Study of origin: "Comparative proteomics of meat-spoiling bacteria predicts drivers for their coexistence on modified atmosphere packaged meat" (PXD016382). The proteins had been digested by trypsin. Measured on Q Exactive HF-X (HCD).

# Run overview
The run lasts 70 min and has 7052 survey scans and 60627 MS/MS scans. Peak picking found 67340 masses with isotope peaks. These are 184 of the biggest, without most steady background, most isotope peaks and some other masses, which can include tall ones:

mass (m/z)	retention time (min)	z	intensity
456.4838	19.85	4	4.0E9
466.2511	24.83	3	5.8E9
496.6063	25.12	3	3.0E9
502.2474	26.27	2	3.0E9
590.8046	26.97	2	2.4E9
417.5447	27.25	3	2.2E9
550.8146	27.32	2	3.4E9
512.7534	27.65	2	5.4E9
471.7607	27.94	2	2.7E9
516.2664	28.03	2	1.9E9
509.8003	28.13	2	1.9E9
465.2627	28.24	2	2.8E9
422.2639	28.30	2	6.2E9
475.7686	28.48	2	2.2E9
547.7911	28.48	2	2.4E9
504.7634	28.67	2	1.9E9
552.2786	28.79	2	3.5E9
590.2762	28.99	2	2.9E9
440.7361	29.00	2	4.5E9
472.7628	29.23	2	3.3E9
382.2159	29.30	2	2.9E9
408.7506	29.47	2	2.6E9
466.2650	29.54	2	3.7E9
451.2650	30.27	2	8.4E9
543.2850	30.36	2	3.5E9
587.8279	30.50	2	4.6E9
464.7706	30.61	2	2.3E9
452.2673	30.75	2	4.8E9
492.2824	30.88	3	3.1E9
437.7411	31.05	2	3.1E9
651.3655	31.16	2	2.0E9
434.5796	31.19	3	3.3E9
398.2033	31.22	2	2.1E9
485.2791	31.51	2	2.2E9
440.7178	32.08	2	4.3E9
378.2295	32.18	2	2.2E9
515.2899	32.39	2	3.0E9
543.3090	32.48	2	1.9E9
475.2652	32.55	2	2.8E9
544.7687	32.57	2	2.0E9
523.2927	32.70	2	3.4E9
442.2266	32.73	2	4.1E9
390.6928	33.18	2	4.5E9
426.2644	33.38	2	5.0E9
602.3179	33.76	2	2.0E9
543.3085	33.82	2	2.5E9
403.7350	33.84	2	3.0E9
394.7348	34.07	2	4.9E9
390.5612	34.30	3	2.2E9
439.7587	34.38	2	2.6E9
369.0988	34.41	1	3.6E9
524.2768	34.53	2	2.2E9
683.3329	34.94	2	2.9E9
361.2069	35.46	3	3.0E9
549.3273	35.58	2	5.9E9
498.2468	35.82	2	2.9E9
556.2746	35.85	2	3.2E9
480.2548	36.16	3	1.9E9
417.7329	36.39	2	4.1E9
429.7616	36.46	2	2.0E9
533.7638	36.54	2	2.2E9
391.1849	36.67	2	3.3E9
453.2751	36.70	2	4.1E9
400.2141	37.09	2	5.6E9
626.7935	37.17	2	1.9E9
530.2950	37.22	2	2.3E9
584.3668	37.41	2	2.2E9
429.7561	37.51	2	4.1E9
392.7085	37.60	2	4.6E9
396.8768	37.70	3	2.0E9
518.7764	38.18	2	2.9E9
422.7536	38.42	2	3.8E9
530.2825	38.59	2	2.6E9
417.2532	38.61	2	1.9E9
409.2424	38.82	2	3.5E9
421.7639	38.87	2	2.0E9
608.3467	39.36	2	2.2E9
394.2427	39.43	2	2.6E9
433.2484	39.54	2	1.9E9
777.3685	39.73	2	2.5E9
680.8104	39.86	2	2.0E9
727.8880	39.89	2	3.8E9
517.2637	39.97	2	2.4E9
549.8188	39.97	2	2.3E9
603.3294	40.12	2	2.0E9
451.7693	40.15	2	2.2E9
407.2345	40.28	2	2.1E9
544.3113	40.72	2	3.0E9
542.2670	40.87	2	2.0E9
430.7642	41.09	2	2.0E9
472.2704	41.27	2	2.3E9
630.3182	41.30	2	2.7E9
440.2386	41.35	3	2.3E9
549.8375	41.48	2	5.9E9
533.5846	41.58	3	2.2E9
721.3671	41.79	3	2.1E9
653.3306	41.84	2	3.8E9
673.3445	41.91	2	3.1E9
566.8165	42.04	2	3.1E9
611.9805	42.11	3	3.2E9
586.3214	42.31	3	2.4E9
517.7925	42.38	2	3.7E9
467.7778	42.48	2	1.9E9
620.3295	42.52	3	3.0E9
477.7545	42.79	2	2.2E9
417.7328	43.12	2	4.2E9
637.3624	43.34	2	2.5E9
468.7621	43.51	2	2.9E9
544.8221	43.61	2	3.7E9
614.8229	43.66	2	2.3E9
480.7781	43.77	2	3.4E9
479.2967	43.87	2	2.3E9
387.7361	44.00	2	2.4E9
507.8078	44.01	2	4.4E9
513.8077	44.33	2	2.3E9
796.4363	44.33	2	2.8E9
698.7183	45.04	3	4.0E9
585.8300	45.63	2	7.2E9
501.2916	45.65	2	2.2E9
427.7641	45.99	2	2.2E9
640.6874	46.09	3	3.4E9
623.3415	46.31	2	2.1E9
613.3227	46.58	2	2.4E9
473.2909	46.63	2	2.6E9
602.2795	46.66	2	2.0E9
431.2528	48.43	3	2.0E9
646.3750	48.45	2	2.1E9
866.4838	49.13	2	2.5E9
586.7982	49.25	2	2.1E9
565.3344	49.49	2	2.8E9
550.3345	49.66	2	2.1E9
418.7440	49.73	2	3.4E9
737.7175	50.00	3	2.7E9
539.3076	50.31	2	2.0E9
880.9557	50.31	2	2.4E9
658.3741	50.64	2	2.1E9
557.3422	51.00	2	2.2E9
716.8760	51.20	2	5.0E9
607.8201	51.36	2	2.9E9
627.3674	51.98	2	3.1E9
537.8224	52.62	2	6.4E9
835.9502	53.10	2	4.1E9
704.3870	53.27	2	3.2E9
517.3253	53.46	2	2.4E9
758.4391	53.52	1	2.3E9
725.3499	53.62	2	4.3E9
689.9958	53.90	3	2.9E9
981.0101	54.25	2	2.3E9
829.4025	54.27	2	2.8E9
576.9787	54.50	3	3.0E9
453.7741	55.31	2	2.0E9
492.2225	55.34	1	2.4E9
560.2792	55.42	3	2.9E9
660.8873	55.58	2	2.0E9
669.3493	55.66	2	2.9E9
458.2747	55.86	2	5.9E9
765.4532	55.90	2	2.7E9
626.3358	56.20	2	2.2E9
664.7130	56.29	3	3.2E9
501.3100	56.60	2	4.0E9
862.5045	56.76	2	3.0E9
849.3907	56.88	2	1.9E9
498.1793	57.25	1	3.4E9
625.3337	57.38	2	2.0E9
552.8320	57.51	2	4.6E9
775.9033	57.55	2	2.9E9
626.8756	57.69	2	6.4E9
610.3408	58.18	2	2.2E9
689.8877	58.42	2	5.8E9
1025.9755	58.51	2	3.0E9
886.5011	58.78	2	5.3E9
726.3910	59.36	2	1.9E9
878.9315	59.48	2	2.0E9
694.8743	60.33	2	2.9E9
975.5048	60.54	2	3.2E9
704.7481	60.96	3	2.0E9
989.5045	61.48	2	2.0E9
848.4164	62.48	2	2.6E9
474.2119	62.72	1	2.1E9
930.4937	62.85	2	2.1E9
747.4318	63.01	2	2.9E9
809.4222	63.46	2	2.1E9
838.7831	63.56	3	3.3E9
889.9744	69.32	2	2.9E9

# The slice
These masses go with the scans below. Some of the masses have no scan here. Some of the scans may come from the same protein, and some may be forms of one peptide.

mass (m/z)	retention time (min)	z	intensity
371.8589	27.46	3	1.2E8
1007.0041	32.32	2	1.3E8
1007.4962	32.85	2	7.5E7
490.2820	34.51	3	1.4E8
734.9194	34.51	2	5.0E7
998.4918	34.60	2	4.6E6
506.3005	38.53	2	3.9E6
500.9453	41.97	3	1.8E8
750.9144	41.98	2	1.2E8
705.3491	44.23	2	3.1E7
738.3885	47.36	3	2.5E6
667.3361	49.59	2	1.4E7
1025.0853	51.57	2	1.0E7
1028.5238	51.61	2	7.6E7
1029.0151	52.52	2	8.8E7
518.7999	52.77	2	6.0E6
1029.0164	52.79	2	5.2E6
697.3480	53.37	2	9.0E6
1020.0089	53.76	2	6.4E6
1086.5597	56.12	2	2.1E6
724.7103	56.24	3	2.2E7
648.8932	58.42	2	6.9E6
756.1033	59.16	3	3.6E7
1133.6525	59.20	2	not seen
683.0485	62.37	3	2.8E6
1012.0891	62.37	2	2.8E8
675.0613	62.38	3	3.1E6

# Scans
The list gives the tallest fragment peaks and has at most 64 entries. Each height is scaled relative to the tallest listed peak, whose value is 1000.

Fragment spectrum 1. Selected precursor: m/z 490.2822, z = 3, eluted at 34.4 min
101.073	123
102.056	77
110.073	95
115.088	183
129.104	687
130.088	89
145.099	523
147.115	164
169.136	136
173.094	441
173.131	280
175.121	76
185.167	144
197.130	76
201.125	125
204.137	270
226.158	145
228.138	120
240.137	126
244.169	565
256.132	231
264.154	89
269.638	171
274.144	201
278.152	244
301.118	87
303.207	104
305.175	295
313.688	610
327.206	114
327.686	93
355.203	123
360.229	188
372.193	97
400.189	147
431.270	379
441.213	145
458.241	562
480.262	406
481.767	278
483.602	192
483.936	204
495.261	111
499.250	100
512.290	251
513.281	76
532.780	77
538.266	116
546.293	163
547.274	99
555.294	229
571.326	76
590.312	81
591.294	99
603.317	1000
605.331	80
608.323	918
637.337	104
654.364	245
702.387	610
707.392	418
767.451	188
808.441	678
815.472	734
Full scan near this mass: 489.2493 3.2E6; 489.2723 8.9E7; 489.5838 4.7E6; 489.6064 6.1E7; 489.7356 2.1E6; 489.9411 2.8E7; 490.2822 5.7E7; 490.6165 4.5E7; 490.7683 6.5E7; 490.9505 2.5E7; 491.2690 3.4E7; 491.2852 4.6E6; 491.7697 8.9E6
Peak labels: 129.104 is y1-H2O | 130.088 is y1-NH3 | 147.115 is y1 | 204.137 is y2 | 228.138 is internal AGV | 269.638 is b5-NH3(2+) | 278.152 is b5(2+) | 301.118 is internal GDAG | 303.207 is y3 | 327.686 is b6(2+) | 360.229 is y4 | 431.270 is y5 | 441.213 is b4-NH3 | 458.241 is b4 | 538.266 is b5-NH3 | 546.293 is y6 | 555.294 is b5 | 603.317 is y7 | 637.337 is b6-NH3 | 654.364 is b6 | 702.387 is y8 | 767.451 is b7 | 815.472 is y9
Ranking:
1. TKNNPVLVGDAGVGK [confident]
From: ATP-dependent Clp protease ATP-binding subunit (KII88_08540, A0AB35G192)
Probable co-eluting peptide: TATVQSAFR (2+, m/z 490.77): 173.094 is b2 | 175.121 is y1 | 274.144 is b3 | 480.262 is y4 | 608.323 is y5 | 707.392 is y6 | 808.441 is y7

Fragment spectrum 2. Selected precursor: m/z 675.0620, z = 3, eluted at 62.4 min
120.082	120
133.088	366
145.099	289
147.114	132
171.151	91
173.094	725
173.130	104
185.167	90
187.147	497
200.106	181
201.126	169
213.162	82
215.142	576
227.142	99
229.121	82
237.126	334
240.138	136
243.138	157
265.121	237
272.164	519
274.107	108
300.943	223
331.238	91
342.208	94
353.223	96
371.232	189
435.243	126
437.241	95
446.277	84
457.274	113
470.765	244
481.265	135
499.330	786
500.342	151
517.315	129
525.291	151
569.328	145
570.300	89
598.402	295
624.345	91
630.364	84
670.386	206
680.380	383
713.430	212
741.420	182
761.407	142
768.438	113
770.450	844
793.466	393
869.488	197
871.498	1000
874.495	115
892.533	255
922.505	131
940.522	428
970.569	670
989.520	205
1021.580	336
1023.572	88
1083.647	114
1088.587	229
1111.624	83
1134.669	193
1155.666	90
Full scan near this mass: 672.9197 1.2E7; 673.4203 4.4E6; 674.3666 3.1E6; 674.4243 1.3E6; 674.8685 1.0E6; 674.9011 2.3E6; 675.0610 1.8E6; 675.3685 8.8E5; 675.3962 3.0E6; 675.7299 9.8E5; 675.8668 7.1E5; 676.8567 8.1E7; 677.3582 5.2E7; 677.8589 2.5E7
Peak labels: 145.099 is a2 | 147.114 is y1 | 173.094 is b2 | 173.130 is internal VT-CO | 185.167 is internal IV-CO | 200.106 is internal AQ | 201.126 is internal VT | 213.162 is internal IV | 229.121 is internal VE | 240.138 is internal PAA | 272.164 is b3 | 274.107 is internal TGD | 331.238 is y3 | 353.223 is b4-H2O | 371.232 is b4 | 499.330 is y5 | 598.402 is y6 | 670.386 is b7 | 713.430 is y7 | 741.420 is b8 | 770.450 is y8 | 869.488 is b9 | 871.498 is y9 | 922.505 is b10-H2O | 940.522 is b10 | 970.569 is y10 | 1083.647 is y11 | 1134.669 is b12-H2O
Ranking:
1. TAVVEGLAQAIVTGDVPAAIK [confident]
From: ATP-dependent Clp protease ATP-binding subunit (KII88_08540, A0AB35G192)
Probable co-eluting peptide: TLIEVLYATGLR (2+, m/z 674.90): 215.142 is b2 | 446.277 is y4 | 457.274 is b4 | 517.315 is y5 | 680.380 is y6 | 793.466 is y7 | 892.533 is y8 | 1021.580 is y9

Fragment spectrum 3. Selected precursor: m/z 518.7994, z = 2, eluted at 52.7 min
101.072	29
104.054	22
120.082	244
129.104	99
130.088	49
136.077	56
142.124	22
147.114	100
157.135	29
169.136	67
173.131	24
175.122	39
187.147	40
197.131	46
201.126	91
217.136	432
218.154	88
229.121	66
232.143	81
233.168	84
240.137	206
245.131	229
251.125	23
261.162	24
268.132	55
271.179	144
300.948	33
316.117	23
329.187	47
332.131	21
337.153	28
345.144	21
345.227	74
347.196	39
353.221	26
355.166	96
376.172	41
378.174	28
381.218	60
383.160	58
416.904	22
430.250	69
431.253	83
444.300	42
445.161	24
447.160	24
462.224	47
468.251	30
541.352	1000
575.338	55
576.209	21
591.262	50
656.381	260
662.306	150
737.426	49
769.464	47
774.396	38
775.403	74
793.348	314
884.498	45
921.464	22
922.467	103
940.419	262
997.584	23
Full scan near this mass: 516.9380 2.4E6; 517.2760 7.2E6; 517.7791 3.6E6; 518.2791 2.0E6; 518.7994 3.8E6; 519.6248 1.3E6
Peak labels: 175.122 is y1 | 232.143 is y2 | 240.137 is a3 | 268.132 is b3 | 271.179 is y5(2+) | 345.227 is y3 | 353.221 is a4 | 381.218 is b4 | 444.300 is y4 | 541.352 is y5 | 656.381 is y6 | 769.464 is y7
Ranking:
1. D[-18.0106]GLLDPVIGR [probable]
From: ATP-dependent Clp protease ATP-binding subunit (KII88_08540, A0AB35G192)

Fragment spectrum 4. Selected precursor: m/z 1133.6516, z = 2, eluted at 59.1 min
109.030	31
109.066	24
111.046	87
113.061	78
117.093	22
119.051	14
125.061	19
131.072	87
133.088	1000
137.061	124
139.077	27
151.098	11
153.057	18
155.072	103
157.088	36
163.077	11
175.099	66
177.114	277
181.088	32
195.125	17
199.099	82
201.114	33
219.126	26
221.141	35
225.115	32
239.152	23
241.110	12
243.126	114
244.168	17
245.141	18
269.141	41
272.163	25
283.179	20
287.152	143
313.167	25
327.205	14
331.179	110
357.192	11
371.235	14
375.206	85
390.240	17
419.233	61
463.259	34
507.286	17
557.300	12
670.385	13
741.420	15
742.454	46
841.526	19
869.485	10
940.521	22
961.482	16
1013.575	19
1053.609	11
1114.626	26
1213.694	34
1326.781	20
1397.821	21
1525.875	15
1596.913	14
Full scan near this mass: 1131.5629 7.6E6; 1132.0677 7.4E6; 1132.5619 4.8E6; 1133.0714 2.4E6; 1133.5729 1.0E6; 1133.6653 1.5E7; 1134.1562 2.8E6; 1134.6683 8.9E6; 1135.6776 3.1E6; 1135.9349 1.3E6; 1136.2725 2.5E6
Relative to scan 2, the neutral mass is about 243.12 Da heavier. Recurring here: scan 2's b3, b4, b7, b8, b9 and b10. Moved by the same mass: scan 2's y1 to 390.240 (y3 here), y5 to 742.454 (y7 here), y6 to 841.526 (y8 here), y8 to 1013.575 (y10 here), y9 to 1114.626 (y11 here).
Peak labels: 244.168 is a3 | 272.163 is b3 | 371.235 is b4 | 390.240 is y3 | 557.300 is b6 | 670.385 is b7 | 741.420 is b8 | 742.454 is y7 | 841.526 is y8 | 869.485 is b9 | 940.521 is b10 | 1013.575 is y10 | 1053.609 is b11 | 1114.626 is y11 | 1213.694 is y12 | 1326.781 is y13 | 1397.821 is y14 | 1525.875 is y15 | 1596.913 is y16
Ranking:
1. TAVVEGLAQAIVTGDVPAAIKDK [probable]
From: ATP-dependent Clp protease ATP-binding subunit (KII88_08540, A0AB35G192)

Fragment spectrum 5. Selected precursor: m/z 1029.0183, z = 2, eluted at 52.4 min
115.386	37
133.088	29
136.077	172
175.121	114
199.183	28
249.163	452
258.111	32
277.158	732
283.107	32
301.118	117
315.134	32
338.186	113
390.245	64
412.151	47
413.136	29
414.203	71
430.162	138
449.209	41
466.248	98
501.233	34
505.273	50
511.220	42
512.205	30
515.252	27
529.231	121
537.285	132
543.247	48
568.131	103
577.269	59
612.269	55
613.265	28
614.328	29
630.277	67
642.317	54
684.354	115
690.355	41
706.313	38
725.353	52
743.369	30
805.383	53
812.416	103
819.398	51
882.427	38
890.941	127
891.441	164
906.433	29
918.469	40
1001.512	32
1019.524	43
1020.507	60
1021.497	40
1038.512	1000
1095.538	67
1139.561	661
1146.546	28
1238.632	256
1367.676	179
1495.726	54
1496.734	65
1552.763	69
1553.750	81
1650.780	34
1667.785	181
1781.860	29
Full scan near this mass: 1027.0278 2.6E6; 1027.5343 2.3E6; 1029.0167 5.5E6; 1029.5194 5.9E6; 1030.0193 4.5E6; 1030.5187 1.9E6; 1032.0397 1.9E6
Peak labels: 136.077 is imm(Y) | 175.121 is y1 | 249.163 is a2 | 258.111 is internal QE | 277.158 is b2 | 301.118 is internal N[+0.9840]GQ | 315.134 is internal GQE | 338.186 is y2 | 390.245 is b3 | 414.203 is internal IN[+0.9840]GQ | 430.162 is internal N[+0.9840]GQE | 466.248 is y3 | 505.273 is b4 | 537.285 is y4 | 684.354 is y5 | 690.355 is b6 | 812.416 is y6 | 819.398 is b7 | 882.427 is y15-NH3(2+) | 890.941 is y15(2+) | 891.441 is y15(2+) 13C | 918.469 is b8 | 1001.512 is b9-H2O | 1019.524 is b9 | 1020.507 is parent-NH3(2+) | 1038.512 is y8 | 1139.561 is y9 | 1238.632 is y10 | 1367.676 is y11 | 1495.726 is y12 | 1496.734 is y12 13C | 1552.763 is y13 | 1667.785 is y14
Ranking:
1. YLIN[+0.9840]GQEVTPEQFAQYR [confident]
From: ATP-dependent Clp protease ATP-binding subunit (KII88_08540, A0AB35G192)

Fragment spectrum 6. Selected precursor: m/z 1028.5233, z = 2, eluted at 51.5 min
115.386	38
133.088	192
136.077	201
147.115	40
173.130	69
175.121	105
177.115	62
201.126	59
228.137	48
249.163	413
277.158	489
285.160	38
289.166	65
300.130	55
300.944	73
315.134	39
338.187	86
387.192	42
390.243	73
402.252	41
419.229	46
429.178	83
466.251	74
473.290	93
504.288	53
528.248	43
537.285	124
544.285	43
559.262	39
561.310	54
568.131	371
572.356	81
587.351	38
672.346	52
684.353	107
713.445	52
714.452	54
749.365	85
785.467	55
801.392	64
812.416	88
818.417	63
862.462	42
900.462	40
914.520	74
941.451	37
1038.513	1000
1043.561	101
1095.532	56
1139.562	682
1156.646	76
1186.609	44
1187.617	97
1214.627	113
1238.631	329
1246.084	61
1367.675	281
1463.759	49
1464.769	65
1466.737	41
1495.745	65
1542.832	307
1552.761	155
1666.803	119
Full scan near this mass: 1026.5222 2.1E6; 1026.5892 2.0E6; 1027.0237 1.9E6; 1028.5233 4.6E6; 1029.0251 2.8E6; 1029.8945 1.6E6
Compared with scan 5, the neutral mass is about 0.99 Da lighter. The peaks in common include scan 5's y5, y6, y8, y9, y10, y11, y12 and y13. Moved by the same mass: that scan's b4 to 504.288, b7 to 818.417, y14 to 1666.803.
Peak labels: 136.077 is imm(Y) | 173.130 is internal VT-CO | 175.121 is y1 | 201.126 is internal VT | 228.137 is internal IN | 249.163 is a2 | 277.158 is b2 | 285.160 is internal ING | 315.134 is internal GQE | 338.187 is y2 | 390.243 is b3 | 429.178 is internal NGQE | 466.251 is y3 | 504.288 is b4 | 537.285 is y4 | 544.285 is b5-NH3 | 561.310 is b5 | 672.346 is b6-NH3 | 684.353 is y5 | 801.392 is b7-NH3 | 812.416 is y6 | 818.417 is b7 | 900.462 is b8-NH3 | 941.451 is y7 | 1038.513 is y8 | 1139.562 is y9 | 1238.631 is y10 | 1367.675 is y11 | 1495.745 is y12 | 1552.761 is y13 | 1666.803 is y14
Ranking:
1. YLINGQEVTPEQFAQYR [confident]
From: ATP-dependent Clp protease ATP-binding subunit (KII88_08540, A0AB35G192)

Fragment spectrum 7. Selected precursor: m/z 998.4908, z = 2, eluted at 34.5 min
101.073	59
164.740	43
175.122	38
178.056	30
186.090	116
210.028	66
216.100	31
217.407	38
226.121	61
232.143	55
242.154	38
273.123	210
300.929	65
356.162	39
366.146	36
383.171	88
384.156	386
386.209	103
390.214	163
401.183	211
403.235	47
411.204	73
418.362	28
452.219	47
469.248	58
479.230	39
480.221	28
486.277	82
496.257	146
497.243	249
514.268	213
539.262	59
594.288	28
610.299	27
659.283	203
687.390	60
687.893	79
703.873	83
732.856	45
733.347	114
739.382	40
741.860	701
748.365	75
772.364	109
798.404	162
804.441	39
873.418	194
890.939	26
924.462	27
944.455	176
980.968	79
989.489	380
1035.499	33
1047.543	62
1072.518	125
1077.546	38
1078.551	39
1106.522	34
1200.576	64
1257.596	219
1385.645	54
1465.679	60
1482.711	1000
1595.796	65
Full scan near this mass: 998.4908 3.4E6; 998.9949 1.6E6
Peak labels: 101.073 is imm(Q) | 175.122 is y1 | 186.090 is internal GQ | 216.100 is internal SAG | 226.121 is internal PQ | 232.143 is y2 | 242.154 is internal QL | 273.123 is internal SGQ | 356.162 is a4 | 366.146 is b4-H2O | 384.156 is b4 | 386.209 is internal SGQL | 390.214 is y4 | 411.204 is internal PQGQ | 469.248 is a5 | 479.230 is b5-H2O | 480.221 is b5-NH3 | 497.243 is b5 | 539.262 is internal PQGQQ | 594.288 is b6 | 610.299 is internal PQGQQA | 659.283 is y7-NH3 | 741.860 is y15-NH3(2+) | 772.364 is y8-NH3 | 798.404 is y16-NH3(2+) | 873.418 is y9-NH3 | 890.939 is y18-NH3(2+) | 944.455 is y10-NH3 | 989.489 is parent-H2O(2+) | 1035.499 is b10 | 1072.518 is y11-NH3 | 1106.522 is b11 | 1200.576 is y12-NH3 | 1257.596 is y13-NH3 | 1385.645 is y14-NH3 | 1482.711 is y15-NH3 | 1595.796 is y16-NH3
Ranking:
1. [-17.0265]-QSGQLPQGQQATINGDSAGR [probable]
From: ATP-dependent Clp protease ATP-binding subunit (KII88_08540, A0AB35G192)

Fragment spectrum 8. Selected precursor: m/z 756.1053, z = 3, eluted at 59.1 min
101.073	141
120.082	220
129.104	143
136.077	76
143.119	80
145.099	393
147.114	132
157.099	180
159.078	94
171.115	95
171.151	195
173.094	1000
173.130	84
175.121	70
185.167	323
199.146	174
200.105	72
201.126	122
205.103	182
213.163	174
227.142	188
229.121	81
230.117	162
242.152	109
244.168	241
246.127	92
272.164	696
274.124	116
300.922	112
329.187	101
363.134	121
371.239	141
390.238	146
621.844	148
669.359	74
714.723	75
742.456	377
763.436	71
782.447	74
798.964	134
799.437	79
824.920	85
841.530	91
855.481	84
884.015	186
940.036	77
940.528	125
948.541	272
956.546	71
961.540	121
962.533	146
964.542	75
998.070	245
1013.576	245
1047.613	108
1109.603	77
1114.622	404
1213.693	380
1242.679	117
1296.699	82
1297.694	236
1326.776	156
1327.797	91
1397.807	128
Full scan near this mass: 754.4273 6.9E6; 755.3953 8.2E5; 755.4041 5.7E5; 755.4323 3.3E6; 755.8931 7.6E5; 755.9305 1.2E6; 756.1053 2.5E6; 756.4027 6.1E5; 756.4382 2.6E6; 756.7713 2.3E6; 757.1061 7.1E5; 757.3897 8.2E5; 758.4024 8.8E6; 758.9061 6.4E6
The same neutral mass as scan 4, at another charge and at about the same time. Recurring here: that scan's y3, y7, y8, y10, y11, y12, y13 and y14.
Peak labels: 101.073 is imm(Q) | 129.104 is y1-H2O | 143.119 is internal AV-CO | 145.099 is a2 | 147.114 is y1 | 159.078 is internal TG | 171.115 is internal AV | 171.151 is internal VV-CO | 173.094 is b2 | 173.130 is internal VT-CO | 185.167 is internal IV-CO | 199.146 is internal VV | 200.105 is internal AQ | 201.126 is internal VT | 213.163 is internal IV | 229.121 is internal VE | 242.152 is internal GLA | 244.168 is a3 | 272.164 is b3 | 371.239 is b4 | 390.238 is y3 | 742.456 is y7 | 763.436 is y15(2+) | 798.964 is y16(2+) | 841.530 is y8 | 884.015 is y18(2+) | 940.036 is y19-NH3(2+) | 940.528 is b10 | 948.541 is y19(2+) | 956.546 is y9 | 998.070 is y20(2+) | 1013.576 is y10 | 1047.613 is y21(2+) | 1114.622 is y11 | 1213.693 is y12 | 1326.776 is y13 | 1397.807 is y14
Ranking:
1. TAVVEGLAQAIVTGDVPAAIKDK [confident]
From: ATP-dependent Clp protease ATP-binding subunit (KII88_08540, A0AB35G192)

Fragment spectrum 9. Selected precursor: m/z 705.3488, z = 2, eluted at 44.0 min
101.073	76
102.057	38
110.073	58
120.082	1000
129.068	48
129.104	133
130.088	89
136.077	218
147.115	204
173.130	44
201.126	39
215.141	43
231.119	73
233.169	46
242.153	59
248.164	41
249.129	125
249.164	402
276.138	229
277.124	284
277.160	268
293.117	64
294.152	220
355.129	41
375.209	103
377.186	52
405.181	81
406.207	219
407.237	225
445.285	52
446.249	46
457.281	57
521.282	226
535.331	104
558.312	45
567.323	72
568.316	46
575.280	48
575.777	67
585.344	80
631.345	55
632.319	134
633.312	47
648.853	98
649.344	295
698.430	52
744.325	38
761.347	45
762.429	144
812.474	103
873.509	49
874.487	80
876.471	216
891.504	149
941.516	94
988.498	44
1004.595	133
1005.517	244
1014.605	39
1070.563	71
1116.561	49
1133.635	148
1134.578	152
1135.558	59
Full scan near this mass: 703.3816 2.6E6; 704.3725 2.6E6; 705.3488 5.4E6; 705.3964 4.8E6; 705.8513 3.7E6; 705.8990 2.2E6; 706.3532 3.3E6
Peak labels: 101.073 is a2 | 102.057 is imm(E) | 120.082 is imm(F) | 129.068 is b2 | 129.104 is y1-H2O | 130.088 is y1-NH3 | 147.115 is y1 | 242.153 is internal IQ | 276.138 is b3 | 277.124 is y2-NH3 | 294.152 is y2 | 377.186 is a4 | 405.181 is b4 | 407.237 is y3 | 457.281 is y4-CH4SO | 521.282 is y4 | 585.344 is y5-CH4SO | 632.319 is y5-NH3 | 649.344 is y5 | 698.430 is y6-CH4SO | 744.325 is b7-NH3 | 762.429 is y6 | 812.474 is y7-CH4SO | 876.471 is y7 | 941.516 is y8-CH4SO | 988.498 is y8-NH3 | 1005.517 is y8 | 1070.563 is y9-CH4SO
Ranking:
1. GAFEENIQNLM[+15.9949]K [confident]
From: ATP-dependent Clp protease ATP-binding subunit (KII88_08540, A0AB35G192)
Probable co-eluting peptide: LYEIQLDKPYK (2+, m/z 705.40): 277.160 is b2 | 535.331 is y4 | 891.504 is y7 | 1004.595 is y8 | 1133.635 is y9

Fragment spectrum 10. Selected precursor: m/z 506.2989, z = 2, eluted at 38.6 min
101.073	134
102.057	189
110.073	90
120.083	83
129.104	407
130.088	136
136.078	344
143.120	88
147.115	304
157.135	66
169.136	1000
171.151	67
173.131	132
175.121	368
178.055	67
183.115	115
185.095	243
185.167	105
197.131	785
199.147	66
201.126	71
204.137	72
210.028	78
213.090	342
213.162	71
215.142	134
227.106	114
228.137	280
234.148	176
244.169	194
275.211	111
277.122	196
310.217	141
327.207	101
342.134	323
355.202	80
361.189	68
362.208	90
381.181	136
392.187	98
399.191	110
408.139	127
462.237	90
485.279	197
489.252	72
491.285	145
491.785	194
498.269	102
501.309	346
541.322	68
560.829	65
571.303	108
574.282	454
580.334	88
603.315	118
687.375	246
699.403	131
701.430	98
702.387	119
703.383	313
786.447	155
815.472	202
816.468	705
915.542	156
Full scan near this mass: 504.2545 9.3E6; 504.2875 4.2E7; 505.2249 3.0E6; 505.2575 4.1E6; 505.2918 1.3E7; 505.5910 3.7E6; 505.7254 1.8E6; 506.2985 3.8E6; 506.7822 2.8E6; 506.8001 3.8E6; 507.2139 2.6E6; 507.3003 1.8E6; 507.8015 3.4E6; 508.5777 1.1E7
Against scan 1, the neutral mass is about 457.24 Da lighter. Shared peaks include that scan's y1, y2, y7, y8 and y9. Shifted by that mass: that scan's b7 to 310.217 (b3 here).
Peak labels: 129.104 is y1-H2O | 130.088 is y1-NH3 | 147.115 is y1 | 169.136 is a2 | 197.131 is b2 | 204.137 is y2 | 228.137 is internal AGV | 310.217 is b3 | 603.315 is y7 | 702.387 is y8 | 815.472 is y9
Ranking:
1. PVLVGDAGVGK [confident]
From: ATP-dependent Clp protease ATP-binding subunit (KII88_08540, A0AB35G192)

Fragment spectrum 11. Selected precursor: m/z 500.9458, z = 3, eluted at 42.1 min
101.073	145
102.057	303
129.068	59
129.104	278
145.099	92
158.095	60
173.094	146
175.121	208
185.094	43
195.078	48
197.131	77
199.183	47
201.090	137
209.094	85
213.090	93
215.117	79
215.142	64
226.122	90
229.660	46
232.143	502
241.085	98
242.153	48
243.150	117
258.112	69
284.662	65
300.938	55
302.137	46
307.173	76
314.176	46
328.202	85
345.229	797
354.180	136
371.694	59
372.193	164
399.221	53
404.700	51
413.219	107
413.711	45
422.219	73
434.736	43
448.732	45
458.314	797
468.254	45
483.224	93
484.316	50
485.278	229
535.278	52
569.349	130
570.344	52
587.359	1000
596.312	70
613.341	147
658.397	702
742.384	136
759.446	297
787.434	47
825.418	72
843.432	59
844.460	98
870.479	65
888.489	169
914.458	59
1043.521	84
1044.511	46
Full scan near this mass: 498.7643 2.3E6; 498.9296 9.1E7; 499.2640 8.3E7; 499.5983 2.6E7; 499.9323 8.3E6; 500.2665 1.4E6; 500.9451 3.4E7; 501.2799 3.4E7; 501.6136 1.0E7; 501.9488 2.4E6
Peak labels: 101.073 is imm(Q) | 102.057 is imm(E) | 145.099 is internal TA-CO | 158.095 is y1-NH3 | 173.094 is internal TA | 175.121 is y1 | 201.090 is internal AE | 215.117 is y2-NH3 | 226.122 is b2-NH3 | 229.660 is y4(2+) | 232.143 is y2 | 242.153 is internal IQ | 243.150 is b2 | 258.112 is internal QE | 302.137 is internal ETA | 307.173 is b5(2+) | 314.176 is internal AEI | 328.202 is y3-NH3 | 345.229 is y3 | 354.180 is b3-H2O | 371.694 is b6(2+) | 372.193 is b3 | 413.219 is b7-H2O(2+) | 422.219 is b7(2+) | 448.732 is b8-H2O(2+) | 458.314 is y4 | 468.254 is b4-NH3 | 485.278 is b4 | 569.349 is y5-H2O | 587.359 is y5 | 596.312 is b5-NH3 | 613.341 is b5 | 658.397 is y6 | 742.384 is b6 | 759.446 is y7 | 825.418 is b7-H2O | 843.432 is b7 | 870.479 is y8-H2O | 888.489 is y8 | 1043.521 is b9
Ranking:
1. NKEIQETAEILGR [confident]
From: ATP-dependent Clp protease ATP-binding subunit (KII88_08540, A0AB35G192)

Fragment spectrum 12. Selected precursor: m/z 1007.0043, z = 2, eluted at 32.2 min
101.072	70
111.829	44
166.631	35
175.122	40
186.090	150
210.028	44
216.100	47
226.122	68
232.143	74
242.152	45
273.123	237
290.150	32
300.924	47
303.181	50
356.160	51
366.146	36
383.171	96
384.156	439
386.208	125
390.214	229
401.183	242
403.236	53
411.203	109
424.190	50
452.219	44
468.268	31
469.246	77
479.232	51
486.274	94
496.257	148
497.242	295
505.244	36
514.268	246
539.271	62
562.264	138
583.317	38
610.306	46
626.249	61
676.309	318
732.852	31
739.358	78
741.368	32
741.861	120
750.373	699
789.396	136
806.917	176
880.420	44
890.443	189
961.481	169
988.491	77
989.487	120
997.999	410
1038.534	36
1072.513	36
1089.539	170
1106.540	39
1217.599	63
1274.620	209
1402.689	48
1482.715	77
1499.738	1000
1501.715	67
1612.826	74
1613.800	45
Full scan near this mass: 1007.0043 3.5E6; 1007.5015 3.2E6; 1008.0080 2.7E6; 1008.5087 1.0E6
Against scan 7, this peptide measures about 17.03 Da heavier. Shared peaks include scan 7's y1, y2 and y4. Moved by the same mass: that scan's b4 to 401.183, b5 to 514.268.
Peak labels: 101.072 is a1 | 175.122 is y1 | 186.090 is internal GQ | 216.100 is b2 | 226.122 is internal PQ | 232.143 is y2 | 242.152 is internal QL | 273.123 is b3 | 303.181 is y3 | 383.171 is b4-H2O | 384.156 is b4-NH3 | 386.208 is internal SGQL | 390.214 is y4 | 401.183 is b4 | 411.203 is internal PQGQ | 486.274 is a5 | 496.257 is b5-H2O | 497.242 is b5-NH3 | 505.244 is y5 | 514.268 is b5 | 562.264 is y6 | 610.306 is internal PQGQQA | 676.309 is y7 | 741.368 is y15-H2O(2+) | 741.861 is y15-NH3(2+) | 750.373 is y15(2+) | 789.396 is y8 | 806.917 is y16(2+) | 890.443 is y9 | 961.481 is y10 | 997.999 is parent-H2O(2+) | 1072.513 is y11-NH3 | 1089.539 is y11 | 1106.540 is b11-NH3 | 1217.599 is y12 | 1274.620 is y13 | 1402.689 is y14 | 1482.715 is y15-NH3 | 1499.738 is y15 | 1612.826 is y16
Ranking:
1. QSGQLPQGQQATINGDSAGR [confident]
From: ATP-dependent Clp protease ATP-binding subunit (KII88_08540, A0AB35G192)

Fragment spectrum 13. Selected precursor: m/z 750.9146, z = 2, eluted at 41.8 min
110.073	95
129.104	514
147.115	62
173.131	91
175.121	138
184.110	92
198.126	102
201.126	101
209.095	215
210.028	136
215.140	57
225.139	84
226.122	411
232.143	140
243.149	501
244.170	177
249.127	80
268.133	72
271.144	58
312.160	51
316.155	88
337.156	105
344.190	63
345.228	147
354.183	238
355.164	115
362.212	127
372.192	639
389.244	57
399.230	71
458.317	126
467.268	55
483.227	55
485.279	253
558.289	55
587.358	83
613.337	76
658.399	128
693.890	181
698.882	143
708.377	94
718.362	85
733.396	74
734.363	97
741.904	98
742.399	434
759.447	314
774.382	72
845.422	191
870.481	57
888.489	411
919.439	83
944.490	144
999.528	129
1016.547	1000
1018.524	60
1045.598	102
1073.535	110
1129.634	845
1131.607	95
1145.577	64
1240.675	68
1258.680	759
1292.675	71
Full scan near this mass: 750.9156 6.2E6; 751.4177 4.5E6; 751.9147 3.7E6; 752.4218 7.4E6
Same neutral mass as scan 11, at another charge and at about the same time. Shared peaks include that scan's y1, y2, y3, y4, y5, y6, y7 and y8.
Peak labels: 175.121 is y1 | 225.139 is b2-H2O | 226.122 is b2-NH3 | 232.143 is y2 | 243.149 is b2 | 345.228 is y3 | 354.183 is b3-H2O | 355.164 is b3-NH3 | 372.192 is b3 | 458.317 is y4 | 467.268 is b4-H2O | 485.279 is b4 | 587.358 is y5 | 613.337 is b5 | 658.399 is y6 | 693.890 is y12(2+) | 741.904 is parent-H2O(2+) | 742.399 is parent-NH3(2+) | 759.447 is y7 | 870.481 is y8-H2O | 888.489 is y8 | 999.528 is y9-NH3 | 1016.547 is y9 | 1129.634 is y10 | 1240.675 is y11-H2O | 1258.680 is y11
Ranking:
1. NKEIQETAEILGR [confident]
From: ATP-dependent Clp protease ATP-binding subunit (KII88_08540, A0AB35G192)

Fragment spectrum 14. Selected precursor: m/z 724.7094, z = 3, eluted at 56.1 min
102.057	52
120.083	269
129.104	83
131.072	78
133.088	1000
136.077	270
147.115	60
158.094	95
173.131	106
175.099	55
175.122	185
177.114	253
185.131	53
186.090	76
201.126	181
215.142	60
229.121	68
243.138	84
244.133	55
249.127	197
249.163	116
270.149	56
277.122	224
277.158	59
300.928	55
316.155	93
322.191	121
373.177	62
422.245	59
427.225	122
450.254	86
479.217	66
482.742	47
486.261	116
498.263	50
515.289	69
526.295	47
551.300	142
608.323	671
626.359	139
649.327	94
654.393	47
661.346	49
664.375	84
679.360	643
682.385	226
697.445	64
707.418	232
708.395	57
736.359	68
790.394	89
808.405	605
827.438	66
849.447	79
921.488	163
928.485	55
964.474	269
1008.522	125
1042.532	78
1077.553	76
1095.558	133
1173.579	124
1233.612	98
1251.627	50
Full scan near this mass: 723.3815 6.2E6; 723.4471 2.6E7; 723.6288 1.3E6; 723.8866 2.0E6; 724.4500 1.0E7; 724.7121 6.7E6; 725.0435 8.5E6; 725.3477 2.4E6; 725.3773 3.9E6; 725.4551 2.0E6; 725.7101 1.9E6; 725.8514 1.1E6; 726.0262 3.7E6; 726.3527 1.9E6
Peak labels: 102.057 is imm(E) | 120.083 is imm(F) | 136.077 is imm(Y) | 158.094 is y1-NH3 | 173.131 is internal SI-CO | 175.122 is y1 | 201.126 is internal SI | 215.142 is internal EI-CO | 229.121 is internal ID | 243.138 is internal EI | 244.133 is b2 | 249.163 is internal IY-CO | 277.158 is internal IY | 316.155 is internal SID | 322.191 is y2 | 373.177 is b3 | 450.254 is y3 | 479.217 is internal YSID | 482.742 is b8(2+) | 486.261 is b4 | 551.300 is y4 | 608.323 is y5 | 649.327 is b5 | 661.346 is y6-H2O | 679.360 is y6 | 736.359 is b6 | 790.394 is y7-H2O | 808.405 is y7 | 849.447 is b7 | 921.488 is y8 | 964.474 is b8 | 1008.522 is y9 | 1077.553 is b9 | 1095.558 is y10 | 1233.612 is b11-H2O | 1251.627 is b11
Ranking:
1. DKEIYSIDISSLEAGTQFR [confident]
From: ATP-dependent Clp protease ATP-binding subunit (KII88_08540, A0AB35G192)
Probable co-eluting peptide: FEMNTYEIFQK (2+, m/z 725.35): 147.115 is y1 | 277.122 is b2 | 422.245 is y3 | 664.375 is y5 | 827.438 is y6 | 928.485 is y7 | 1042.532 is y8 | 1173.579 is y9

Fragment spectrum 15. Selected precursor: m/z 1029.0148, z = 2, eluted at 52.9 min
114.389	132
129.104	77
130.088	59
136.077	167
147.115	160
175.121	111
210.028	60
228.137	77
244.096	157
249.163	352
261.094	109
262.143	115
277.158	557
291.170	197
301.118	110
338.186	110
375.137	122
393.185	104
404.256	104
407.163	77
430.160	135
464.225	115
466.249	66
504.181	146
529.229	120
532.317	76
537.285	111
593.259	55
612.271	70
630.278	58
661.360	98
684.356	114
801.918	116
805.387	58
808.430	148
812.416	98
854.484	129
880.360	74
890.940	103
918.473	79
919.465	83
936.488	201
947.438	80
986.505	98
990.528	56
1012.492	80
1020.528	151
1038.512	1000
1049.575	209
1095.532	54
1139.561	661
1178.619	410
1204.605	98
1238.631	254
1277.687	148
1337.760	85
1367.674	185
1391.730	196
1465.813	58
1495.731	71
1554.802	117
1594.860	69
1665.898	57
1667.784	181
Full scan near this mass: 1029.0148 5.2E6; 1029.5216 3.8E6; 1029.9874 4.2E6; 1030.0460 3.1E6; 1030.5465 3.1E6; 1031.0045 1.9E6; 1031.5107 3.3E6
The same precursor as scan 5 and at about the same time. Recurring here: scan 5's y6, y8, y9, y10, y11, y12, y14 and y15(2+).
Peak labels: 136.077 is imm(Y) | 175.121 is y1 | 249.163 is a2 | 277.158 is b2 | 301.118 is internal N[+0.9840]GQ | 338.186 is y2 | 430.160 is internal N[+0.9840]GQE | 466.249 is y3 | 537.285 is y4 | 684.356 is y5 | 812.416 is y6 | 890.940 is y15(2+) | 918.473 is b8 | 1038.512 is y8 | 1139.561 is y9 | 1238.631 is y10 | 1367.674 is y11 | 1495.731 is y12 | 1667.784 is y14
Ranking:
1. YLIN[+0.9840]GQEVTPEQFAQYR [confident]
From: ATP-dependent Clp protease ATP-binding subunit (KII88_08540, A0AB35G192)

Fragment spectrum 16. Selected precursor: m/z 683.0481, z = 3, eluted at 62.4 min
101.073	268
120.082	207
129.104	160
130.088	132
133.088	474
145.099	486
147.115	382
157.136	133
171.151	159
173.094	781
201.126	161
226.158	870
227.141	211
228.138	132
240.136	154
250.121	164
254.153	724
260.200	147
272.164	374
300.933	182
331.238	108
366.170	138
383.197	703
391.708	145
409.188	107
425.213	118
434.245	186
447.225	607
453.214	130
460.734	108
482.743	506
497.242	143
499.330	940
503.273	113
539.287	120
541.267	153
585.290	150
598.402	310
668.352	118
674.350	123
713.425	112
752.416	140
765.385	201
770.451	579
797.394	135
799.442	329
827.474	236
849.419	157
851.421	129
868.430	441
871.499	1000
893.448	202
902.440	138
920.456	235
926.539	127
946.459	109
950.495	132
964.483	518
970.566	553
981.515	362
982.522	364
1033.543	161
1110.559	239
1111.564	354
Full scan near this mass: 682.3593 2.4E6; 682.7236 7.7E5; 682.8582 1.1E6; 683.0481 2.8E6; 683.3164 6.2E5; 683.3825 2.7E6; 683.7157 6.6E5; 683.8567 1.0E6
Against scan 2, the neutral mass is about 23.96 Da heavier. Shared peaks include that scan's y1, y3, y5, y6, y7, y8, y9 and y10. Shifted by that mass: that scan's b8 to 765.385, b9 to 893.448, b10 to 964.483.
Peak labels: 101.073 is imm(Q) | 129.104 is y1-H2O | 130.088 is y1-NH3 | 145.099 is a2 | 147.115 is y1 | 173.094 is b2 | 201.126 is internal VT | 240.136 is internal PAA | 254.153 is b3-H2O | 260.200 is y2 | 272.164 is b3 | 331.238 is y3 | 383.197 is internal DVPA | 499.330 is y5 | 598.402 is y6 | 713.425 is y7 | 765.385 is b8 | 770.451 is y8 | 871.499 is y9 | 893.448 is b9 | 964.483 is b10 | 970.566 is y10
Ranking:
1. TAVVEGLAQAIVTGDVPAAIK plus an aluminium ion in place of three protons (+23.958 Da), site not determined [probable]
From: ATP-dependent Clp protease ATP-binding subunit (KII88_08540, A0AB35G192)

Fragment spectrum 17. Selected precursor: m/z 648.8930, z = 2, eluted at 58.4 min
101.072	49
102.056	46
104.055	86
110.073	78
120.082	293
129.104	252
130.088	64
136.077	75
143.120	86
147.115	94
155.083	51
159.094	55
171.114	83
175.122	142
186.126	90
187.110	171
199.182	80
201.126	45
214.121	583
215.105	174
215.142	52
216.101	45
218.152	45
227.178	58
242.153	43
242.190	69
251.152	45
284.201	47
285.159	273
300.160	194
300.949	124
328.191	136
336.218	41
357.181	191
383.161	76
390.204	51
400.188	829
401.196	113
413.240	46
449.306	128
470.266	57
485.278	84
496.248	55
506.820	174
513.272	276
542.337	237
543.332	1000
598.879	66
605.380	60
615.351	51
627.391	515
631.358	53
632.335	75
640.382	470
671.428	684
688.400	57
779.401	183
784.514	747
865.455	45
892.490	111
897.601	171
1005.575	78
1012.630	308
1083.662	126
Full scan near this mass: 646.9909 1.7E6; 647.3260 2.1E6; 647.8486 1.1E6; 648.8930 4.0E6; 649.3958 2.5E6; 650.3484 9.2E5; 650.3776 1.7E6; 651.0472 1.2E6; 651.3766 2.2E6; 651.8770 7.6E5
Peak labels: 175.122 is y1 | 186.126 is a2 | 199.182 is internal II-CO | 201.126 is internal LS | 214.121 is b2 | 227.178 is internal II | 242.190 is internal IK | 285.159 is b3 | 300.160 is internal LAD | 336.218 is y6(2+) | 400.188 is b4 | 449.306 is y8(2+) | 485.278 is a5 | 506.820 is y9(2+) | 513.272 is b5 | 542.337 is y10(2+) | 543.332 is y5 | 598.879 is y11(2+) | 640.382 is parent-NH3(2+) | 671.428 is y6 | 784.514 is y7 | 897.601 is y8 | 1012.630 is y9 | 1083.662 is y10
Ranking:
1. [+43.0058]-GLADIIKPALSR [likely]
From: ATP-dependent Clp protease ATP-binding subunit (KII88_08540, A0AB35G192), if the peptide is right

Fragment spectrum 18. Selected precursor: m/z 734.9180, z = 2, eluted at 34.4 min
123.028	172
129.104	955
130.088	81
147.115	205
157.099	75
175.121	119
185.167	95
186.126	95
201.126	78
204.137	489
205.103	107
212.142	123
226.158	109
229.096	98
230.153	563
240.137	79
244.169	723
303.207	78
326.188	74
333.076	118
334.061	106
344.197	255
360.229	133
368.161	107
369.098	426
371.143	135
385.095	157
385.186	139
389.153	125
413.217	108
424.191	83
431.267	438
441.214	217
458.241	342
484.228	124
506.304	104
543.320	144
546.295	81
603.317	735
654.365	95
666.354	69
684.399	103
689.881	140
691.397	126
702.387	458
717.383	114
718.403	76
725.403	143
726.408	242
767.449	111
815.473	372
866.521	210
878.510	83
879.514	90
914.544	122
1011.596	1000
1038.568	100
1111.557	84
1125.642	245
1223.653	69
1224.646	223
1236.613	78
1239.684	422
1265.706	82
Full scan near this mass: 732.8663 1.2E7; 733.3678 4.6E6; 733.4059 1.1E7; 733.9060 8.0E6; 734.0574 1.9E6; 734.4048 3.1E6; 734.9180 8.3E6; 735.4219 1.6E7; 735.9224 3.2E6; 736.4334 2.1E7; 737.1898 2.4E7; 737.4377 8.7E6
The same neutral mass as scan 1, at another charge and at about the same time. Recurring here: scan 1's y2, y3, y4, y5, y6, y7, y8 and y9.
Peak labels: 129.104 is y1-H2O | 130.088 is y1-NH3 | 147.115 is y1 | 157.099 is internal VG | 186.126 is y2-H2O | 204.137 is y2 | 212.142 is b2-H2O | 229.096 is internal NN | 230.153 is b2 | 303.207 is y3 | 326.188 is b3-H2O | 344.197 is b3 | 360.229 is y4 | 431.267 is y5 | 441.214 is b4-NH3 | 458.241 is b4 | 506.304 is y11(2+) | 546.295 is y6 | 603.317 is y7 | 654.365 is b6 | 684.399 is y14(2+) | 702.387 is y8 | 726.408 is parent-NH3(2+) | 767.449 is b7 | 815.473 is y9 | 866.521 is b8 | 914.544 is y10 | 1011.596 is y11 | 1038.568 is b10 | 1125.642 is y12 | 1239.684 is y13 | 1265.706 is b13
Ranking:
1. TKNNPVLVGDAGVGK [confident]
From: ATP-dependent Clp protease ATP-binding subunit (KII88_08540, A0AB35G192)

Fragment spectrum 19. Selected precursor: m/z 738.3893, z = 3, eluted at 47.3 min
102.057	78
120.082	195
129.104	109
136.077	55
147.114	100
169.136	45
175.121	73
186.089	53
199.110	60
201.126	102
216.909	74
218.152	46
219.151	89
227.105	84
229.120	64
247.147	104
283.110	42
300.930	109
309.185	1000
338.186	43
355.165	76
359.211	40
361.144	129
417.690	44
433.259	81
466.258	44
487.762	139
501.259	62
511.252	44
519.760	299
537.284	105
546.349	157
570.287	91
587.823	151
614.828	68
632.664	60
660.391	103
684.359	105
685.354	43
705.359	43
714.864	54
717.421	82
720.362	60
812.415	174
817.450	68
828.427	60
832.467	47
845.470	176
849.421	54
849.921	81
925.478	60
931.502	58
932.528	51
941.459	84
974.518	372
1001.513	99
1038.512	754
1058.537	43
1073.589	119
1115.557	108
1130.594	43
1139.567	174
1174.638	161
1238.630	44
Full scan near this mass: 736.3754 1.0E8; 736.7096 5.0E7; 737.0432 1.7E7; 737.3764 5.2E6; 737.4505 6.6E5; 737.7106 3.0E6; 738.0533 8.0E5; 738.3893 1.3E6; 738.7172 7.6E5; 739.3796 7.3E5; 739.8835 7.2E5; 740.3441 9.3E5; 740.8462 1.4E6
Peak labels: 102.057 is imm(E) | 120.082 is imm(F) | 136.077 is imm(Y) | 175.121 is y1 | 186.089 is internal GQ | 199.110 is internal TP | 201.126 is internal VT | 227.105 is internal PE | 229.120 is internal EV | 338.186 is y2 | 355.165 is internal PEQ | 359.211 is b6(2+) | 433.259 is b3 | 487.762 is b8(2+) | 511.252 is y8-NH3(2+) | 519.760 is y8(2+) | 537.284 is y4 | 546.349 is b4 | 570.287 is y9(2+) | 587.823 is b10(2+) | 660.391 is b5 | 684.359 is y5 | 717.421 is b6 | 812.415 is y6 | 845.470 is b7 | 941.459 is y7 | 974.518 is b8 | 1038.512 is y8 | 1073.589 is b9 | 1139.567 is y9 | 1174.638 is b10 | 1238.630 is y10
Ranking:
1. RYLINGQEVTPEQFAQYR at M+1 [confident]
From: ATP-dependent Clp protease ATP-binding subunit (KII88_08540, A0AB35G192)

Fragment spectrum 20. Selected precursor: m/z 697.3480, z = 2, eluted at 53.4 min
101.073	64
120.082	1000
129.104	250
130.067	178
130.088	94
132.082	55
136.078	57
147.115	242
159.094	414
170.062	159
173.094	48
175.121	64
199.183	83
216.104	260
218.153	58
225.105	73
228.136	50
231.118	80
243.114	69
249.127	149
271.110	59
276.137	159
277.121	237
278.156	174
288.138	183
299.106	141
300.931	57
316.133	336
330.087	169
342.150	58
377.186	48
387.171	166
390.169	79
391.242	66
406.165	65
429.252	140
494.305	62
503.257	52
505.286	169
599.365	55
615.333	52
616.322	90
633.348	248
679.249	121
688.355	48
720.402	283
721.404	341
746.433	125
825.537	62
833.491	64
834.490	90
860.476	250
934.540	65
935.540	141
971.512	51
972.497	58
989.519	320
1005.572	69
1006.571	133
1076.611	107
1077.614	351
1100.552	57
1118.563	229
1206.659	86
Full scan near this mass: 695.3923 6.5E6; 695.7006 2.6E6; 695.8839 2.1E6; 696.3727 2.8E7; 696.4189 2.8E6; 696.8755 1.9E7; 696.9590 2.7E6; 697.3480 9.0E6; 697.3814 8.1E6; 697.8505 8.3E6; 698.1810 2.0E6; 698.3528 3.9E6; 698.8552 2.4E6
Against scan 9, this peptide measures about 16.00 Da lighter. Recurring here: that scan's b3 and y1. Moved by the same mass: that scan's y2 to 278.156, y3 to 391.242, y4 to 505.286, y5 to 633.348, y6 to 746.433.
Peak labels: 101.073 is a2 | 120.082 is imm(F) | 129.104 is y1-H2O | 130.088 is y1-NH3 | 147.115 is y1 | 276.137 is b3 | 278.156 is y2 | 387.171 is b4-H2O | 391.242 is y3 | 406.165 is internal FEE | 505.286 is y4 | 616.322 is y5-NH3 | 633.348 is y5 | 746.433 is y6 | 860.476 is y7 | 971.512 is y8-H2O | 972.497 is y8-NH3 | 989.519 is y8 | 1100.552 is y9-H2O | 1118.563 is y9
Ranking:
1. GAFEENIQNLMK [probable]
From: ATP-dependent Clp protease ATP-binding subunit (KII88_08540, A0AB35G192)

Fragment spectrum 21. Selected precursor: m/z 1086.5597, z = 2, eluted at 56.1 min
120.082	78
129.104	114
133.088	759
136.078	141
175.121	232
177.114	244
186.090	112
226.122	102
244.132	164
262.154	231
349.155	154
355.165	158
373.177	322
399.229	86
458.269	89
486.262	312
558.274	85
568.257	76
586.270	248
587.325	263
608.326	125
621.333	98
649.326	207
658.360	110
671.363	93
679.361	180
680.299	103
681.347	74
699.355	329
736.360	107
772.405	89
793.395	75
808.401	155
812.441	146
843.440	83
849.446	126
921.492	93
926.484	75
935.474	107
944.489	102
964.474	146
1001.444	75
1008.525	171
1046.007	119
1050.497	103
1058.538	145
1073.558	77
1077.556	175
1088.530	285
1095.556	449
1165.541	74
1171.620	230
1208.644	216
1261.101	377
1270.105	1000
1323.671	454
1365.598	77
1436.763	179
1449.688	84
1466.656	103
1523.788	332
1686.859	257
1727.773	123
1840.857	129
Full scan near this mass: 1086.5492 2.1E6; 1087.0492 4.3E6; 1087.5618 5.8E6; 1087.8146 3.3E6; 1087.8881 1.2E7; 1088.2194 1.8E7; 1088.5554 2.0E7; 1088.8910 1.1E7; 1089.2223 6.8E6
The same neutral mass as scan 14, in a different charge state and at about the same time. The peaks in common include that scan's b9, y1, y5, y6, y7, y8, y9 and y10.
Peak labels: 120.082 is imm(F) | 136.078 is imm(Y) | 175.121 is y1 | 226.122 is b2-H2O | 244.132 is b2 | 355.165 is b3-H2O | 373.177 is b3 | 458.269 is a4 | 486.262 is b4 | 608.326 is y5 | 621.333 is a5 | 649.326 is b5 | 679.361 is y6 | 736.360 is b6 | 808.401 is y7 | 849.446 is b7 | 921.492 is y8 | 964.474 is b8 | 1008.525 is y9 | 1077.556 is b9 | 1095.556 is y10 | 1208.644 is y11 | 1323.671 is y12 | 1436.763 is y13 | 1523.788 is y14 | 1686.859 is y15
Ranking:
1. DKEIYSIDISSLEAGTQFR [confident]
From: ATP-dependent Clp protease ATP-binding subunit (KII88_08540, A0AB35G192)

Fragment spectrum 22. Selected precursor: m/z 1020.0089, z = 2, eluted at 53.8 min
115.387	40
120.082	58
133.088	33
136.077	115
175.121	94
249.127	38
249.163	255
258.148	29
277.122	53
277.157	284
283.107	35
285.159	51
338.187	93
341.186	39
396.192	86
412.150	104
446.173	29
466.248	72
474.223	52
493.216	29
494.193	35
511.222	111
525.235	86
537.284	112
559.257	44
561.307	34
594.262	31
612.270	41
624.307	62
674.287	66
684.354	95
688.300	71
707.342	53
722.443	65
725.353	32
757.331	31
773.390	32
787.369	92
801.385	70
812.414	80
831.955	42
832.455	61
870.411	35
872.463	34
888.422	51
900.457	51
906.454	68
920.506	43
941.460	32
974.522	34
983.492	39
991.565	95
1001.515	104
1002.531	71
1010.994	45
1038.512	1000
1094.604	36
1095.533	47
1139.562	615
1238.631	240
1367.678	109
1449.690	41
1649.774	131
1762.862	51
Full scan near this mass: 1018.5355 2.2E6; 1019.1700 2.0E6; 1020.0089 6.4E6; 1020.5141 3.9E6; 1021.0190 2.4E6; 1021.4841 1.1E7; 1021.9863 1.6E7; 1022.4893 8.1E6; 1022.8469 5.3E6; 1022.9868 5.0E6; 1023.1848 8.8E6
Compared with scan 6, the neutral mass is about 17.03 Da lighter. Recurring here: scan 6's y4, y5, y6, y7, y8, y9, y10 and y11. Shifted by that mass: that scan's b7 to 801.385, y14 to 1649.774.
Peak labels: 120.082 is imm(F) | 136.077 is imm(Y) | 175.121 is y1 | 249.163 is a2 | 277.157 is b2 | 283.107 is internal NGQ[-17.0265] | 285.159 is internal ING | 338.187 is y2 | 396.192 is internal INGQ[-17.0265] | 412.150 is internal NGQ[-17.0265]E | 466.248 is y3 | 537.284 is y4 | 561.307 is b5 | 684.354 is y5 | 773.390 is a7 | 801.385 is b7 | 812.414 is y6 | 872.463 is a8 | 900.457 is b8 | 941.460 is y7 | 983.492 is b9-H2O | 1010.994 is parent-H2O(2+) | 1038.512 is y8 | 1139.562 is y9 | 1238.631 is y10 | 1367.678 is y11 | 1649.774 is y14 | 1762.862 is y15
Ranking:
1. YLINGQ[-17.0265]EVTPEQFAQYR [possible]
2. YLIN[-17.0265]GQEVTPEQFAQYR [unlikely]
The fragments leave the site open.
From: ATP-dependent Clp protease ATP-binding subunit (KII88_08540, A0AB35G192), if the peptide is right

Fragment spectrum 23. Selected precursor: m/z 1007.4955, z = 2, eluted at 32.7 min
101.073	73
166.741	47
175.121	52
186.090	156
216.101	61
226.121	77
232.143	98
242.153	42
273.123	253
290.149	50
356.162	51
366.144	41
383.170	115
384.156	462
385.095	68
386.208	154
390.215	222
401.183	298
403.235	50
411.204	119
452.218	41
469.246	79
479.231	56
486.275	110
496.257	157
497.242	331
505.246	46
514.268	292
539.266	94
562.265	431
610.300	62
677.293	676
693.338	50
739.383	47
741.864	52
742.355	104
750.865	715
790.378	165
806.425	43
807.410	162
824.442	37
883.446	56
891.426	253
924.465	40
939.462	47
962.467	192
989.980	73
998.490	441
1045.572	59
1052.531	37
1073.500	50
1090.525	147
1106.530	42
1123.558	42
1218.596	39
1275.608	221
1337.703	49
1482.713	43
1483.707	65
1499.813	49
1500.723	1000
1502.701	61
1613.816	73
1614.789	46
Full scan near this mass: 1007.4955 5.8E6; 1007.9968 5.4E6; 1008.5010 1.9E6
Against scan 12, the neutral mass is about 0.98 Da heavier. The peaks in common include that scan's b3, b4, b5, y1, y2, y4, y5 and y6. Moved by the same mass: that scan's y7 to 677.293, y8 to 790.378, y9 to 891.426, y10 to 962.467, y11 to 1090.525.
Peak labels: 101.073 is a1 | 175.121 is y1 | 186.090 is internal GQ | 216.101 is b2 | 226.121 is internal PQ | 232.143 is y2 | 242.153 is internal QL | 273.123 is b3 | 383.170 is b4-H2O | 384.156 is b4-NH3 | 386.208 is internal SGQL | 390.215 is y4 | 401.183 is b4 | 411.204 is internal PQGQ | 486.275 is a5 | 496.257 is b5-H2O | 497.242 is b5-NH3 | 505.246 is y5 | 514.268 is b5 | 539.266 is internal PQGQQ | 562.265 is y6 | 610.300 is internal PQGQQA | 677.293 is y7 | 693.338 is y14-H2O(2+) | 739.383 is b7 | 741.864 is y15-H2O(2+) | 742.355 is y15-NH3(2+) | 750.865 is y15(2+) | 790.378 is y8 | 807.410 is y16(2+) | 891.426 is y9 | 924.465 is b9 | 962.467 is y10 | 998.490 is parent-H2O(2+) | 1052.531 is b10 | 1073.500 is y11-NH3 | 1090.525 is y11 | 1106.530 is b11-NH3 | 1123.558 is b11 | 1218.596 is y12 | 1275.608 is y13 | 1337.703 is b13 | 1482.713 is y15-H2O | 1483.707 is y15-NH3 | 1500.723 is y15 | 1613.816 is y16
Ranking:
1. QSGQLPQGQQATIN[+0.9840]GDSAGR [confident]
From: ATP-dependent Clp protease ATP-binding subunit (KII88_08540, A0AB35G192)

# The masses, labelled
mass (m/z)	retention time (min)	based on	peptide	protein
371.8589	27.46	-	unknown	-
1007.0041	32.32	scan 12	QSGQLPQGQQATINGDSAGR	ATP-dependent Clp protease ATP-binding subunit (A0AB35G192)
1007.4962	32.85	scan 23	QSGQLPQGQQATIN[+0.9840]GDSAGR	ATP-dependent Clp protease ATP-binding subunit (A0AB35G192)
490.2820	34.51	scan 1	TKNNPVLVGDAGVGK	ATP-dependent Clp protease ATP-binding subunit (A0AB35G192)
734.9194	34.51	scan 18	TKNNPVLVGDAGVGK	ATP-dependent Clp protease ATP-binding subunit (A0AB35G192)
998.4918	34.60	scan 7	[-17.0265]-QSGQLPQGQQATINGDSAGR	ATP-dependent Clp protease ATP-binding subunit (A0AB35G192)
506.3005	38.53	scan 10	PVLVGDAGVGK	ATP-dependent Clp protease ATP-binding subunit (A0AB35G192)
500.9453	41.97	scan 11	NKEIQETAEILGR	ATP-dependent Clp protease ATP-binding subunit (A0AB35G192)
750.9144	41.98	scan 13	NKEIQETAEILGR	ATP-dependent Clp protease ATP-binding subunit (A0AB35G192)
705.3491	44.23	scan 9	GAFEENIQNLM[+15.9949]K	ATP-dependent Clp protease ATP-binding subunit (A0AB35G192)
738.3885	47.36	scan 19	RYLINGQEVTPEQFAQYR at M+1	ATP-dependent Clp protease ATP-binding subunit (A0AB35G192)
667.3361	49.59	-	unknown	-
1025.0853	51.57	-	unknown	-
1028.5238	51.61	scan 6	YLINGQEVTPEQFAQYR	ATP-dependent Clp protease ATP-binding subunit (A0AB35G192)
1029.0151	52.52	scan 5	YLIN[+0.9840]GQEVTPEQFAQYR	ATP-dependent Clp protease ATP-binding subunit (A0AB35G192)
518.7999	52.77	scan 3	D[-18.0106]GLLDPVIGR	ATP-dependent Clp protease ATP-binding subunit (A0AB35G192)
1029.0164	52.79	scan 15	YLIN[+0.9840]GQEVTPEQFAQYR	ATP-dependent Clp protease ATP-binding subunit (A0AB35G192)
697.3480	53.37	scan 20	GAFEENIQNLMK	ATP-dependent Clp protease ATP-binding subunit (A0AB35G192)
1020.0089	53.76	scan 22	YLINGQ[-17.0265]EVTPEQFAQYR (uncertain)	ATP-dependent Clp protease ATP-binding subunit (A0AB35G192), if the peptide is right
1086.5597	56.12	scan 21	DKEIYSIDISSLEAGTQFR	ATP-dependent Clp protease ATP-binding subunit (A0AB35G192)
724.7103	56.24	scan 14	DKEIYSIDISSLEAGTQFR	ATP-dependent Clp protease ATP-binding subunit (A0AB35G192)
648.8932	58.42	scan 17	[+43.0058]-GLADIIKPALSR (uncertain)	ATP-dependent Clp protease ATP-binding subunit (A0AB35G192), if the peptide is right
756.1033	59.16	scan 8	TAVVEGLAQAIVTGDVPAAIKDK	ATP-dependent Clp protease ATP-binding subunit (A0AB35G192)
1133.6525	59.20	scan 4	TAVVEGLAQAIVTGDVPAAIKDK	ATP-dependent Clp protease ATP-binding subunit (A0AB35G192)
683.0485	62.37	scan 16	TAVVEGLAQAIVTGDVPAAIK plus an aluminium ion in place of three protons (+23.958 Da), site not determined	ATP-dependent Clp protease ATP-binding subunit (A0AB35G192)
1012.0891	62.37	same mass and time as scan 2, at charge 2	TAVVEGLAQAIVTGDVPAAIK	ATP-dependent Clp protease ATP-binding subunit (A0AB35G192)
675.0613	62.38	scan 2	TAVVEGLAQAIVTGDVPAAIK	ATP-dependent Clp protease ATP-binding subunit (A0AB35G192)

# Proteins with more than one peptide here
- Scans 1, 2, 3, 4, 5, 6, 7, 8, 9, 10, 11, 12, 13, 14, 15, 16, 18, 19, 20, 21 and 23: 11 peptides of ATP-dependent Clp protease ATP-binding subunit (KII88_08540, A0AB35G192). These scans cover residues 35-72, 100-122 and 124-190 of its 707 residues. Scans 17 and 22 may belong here too.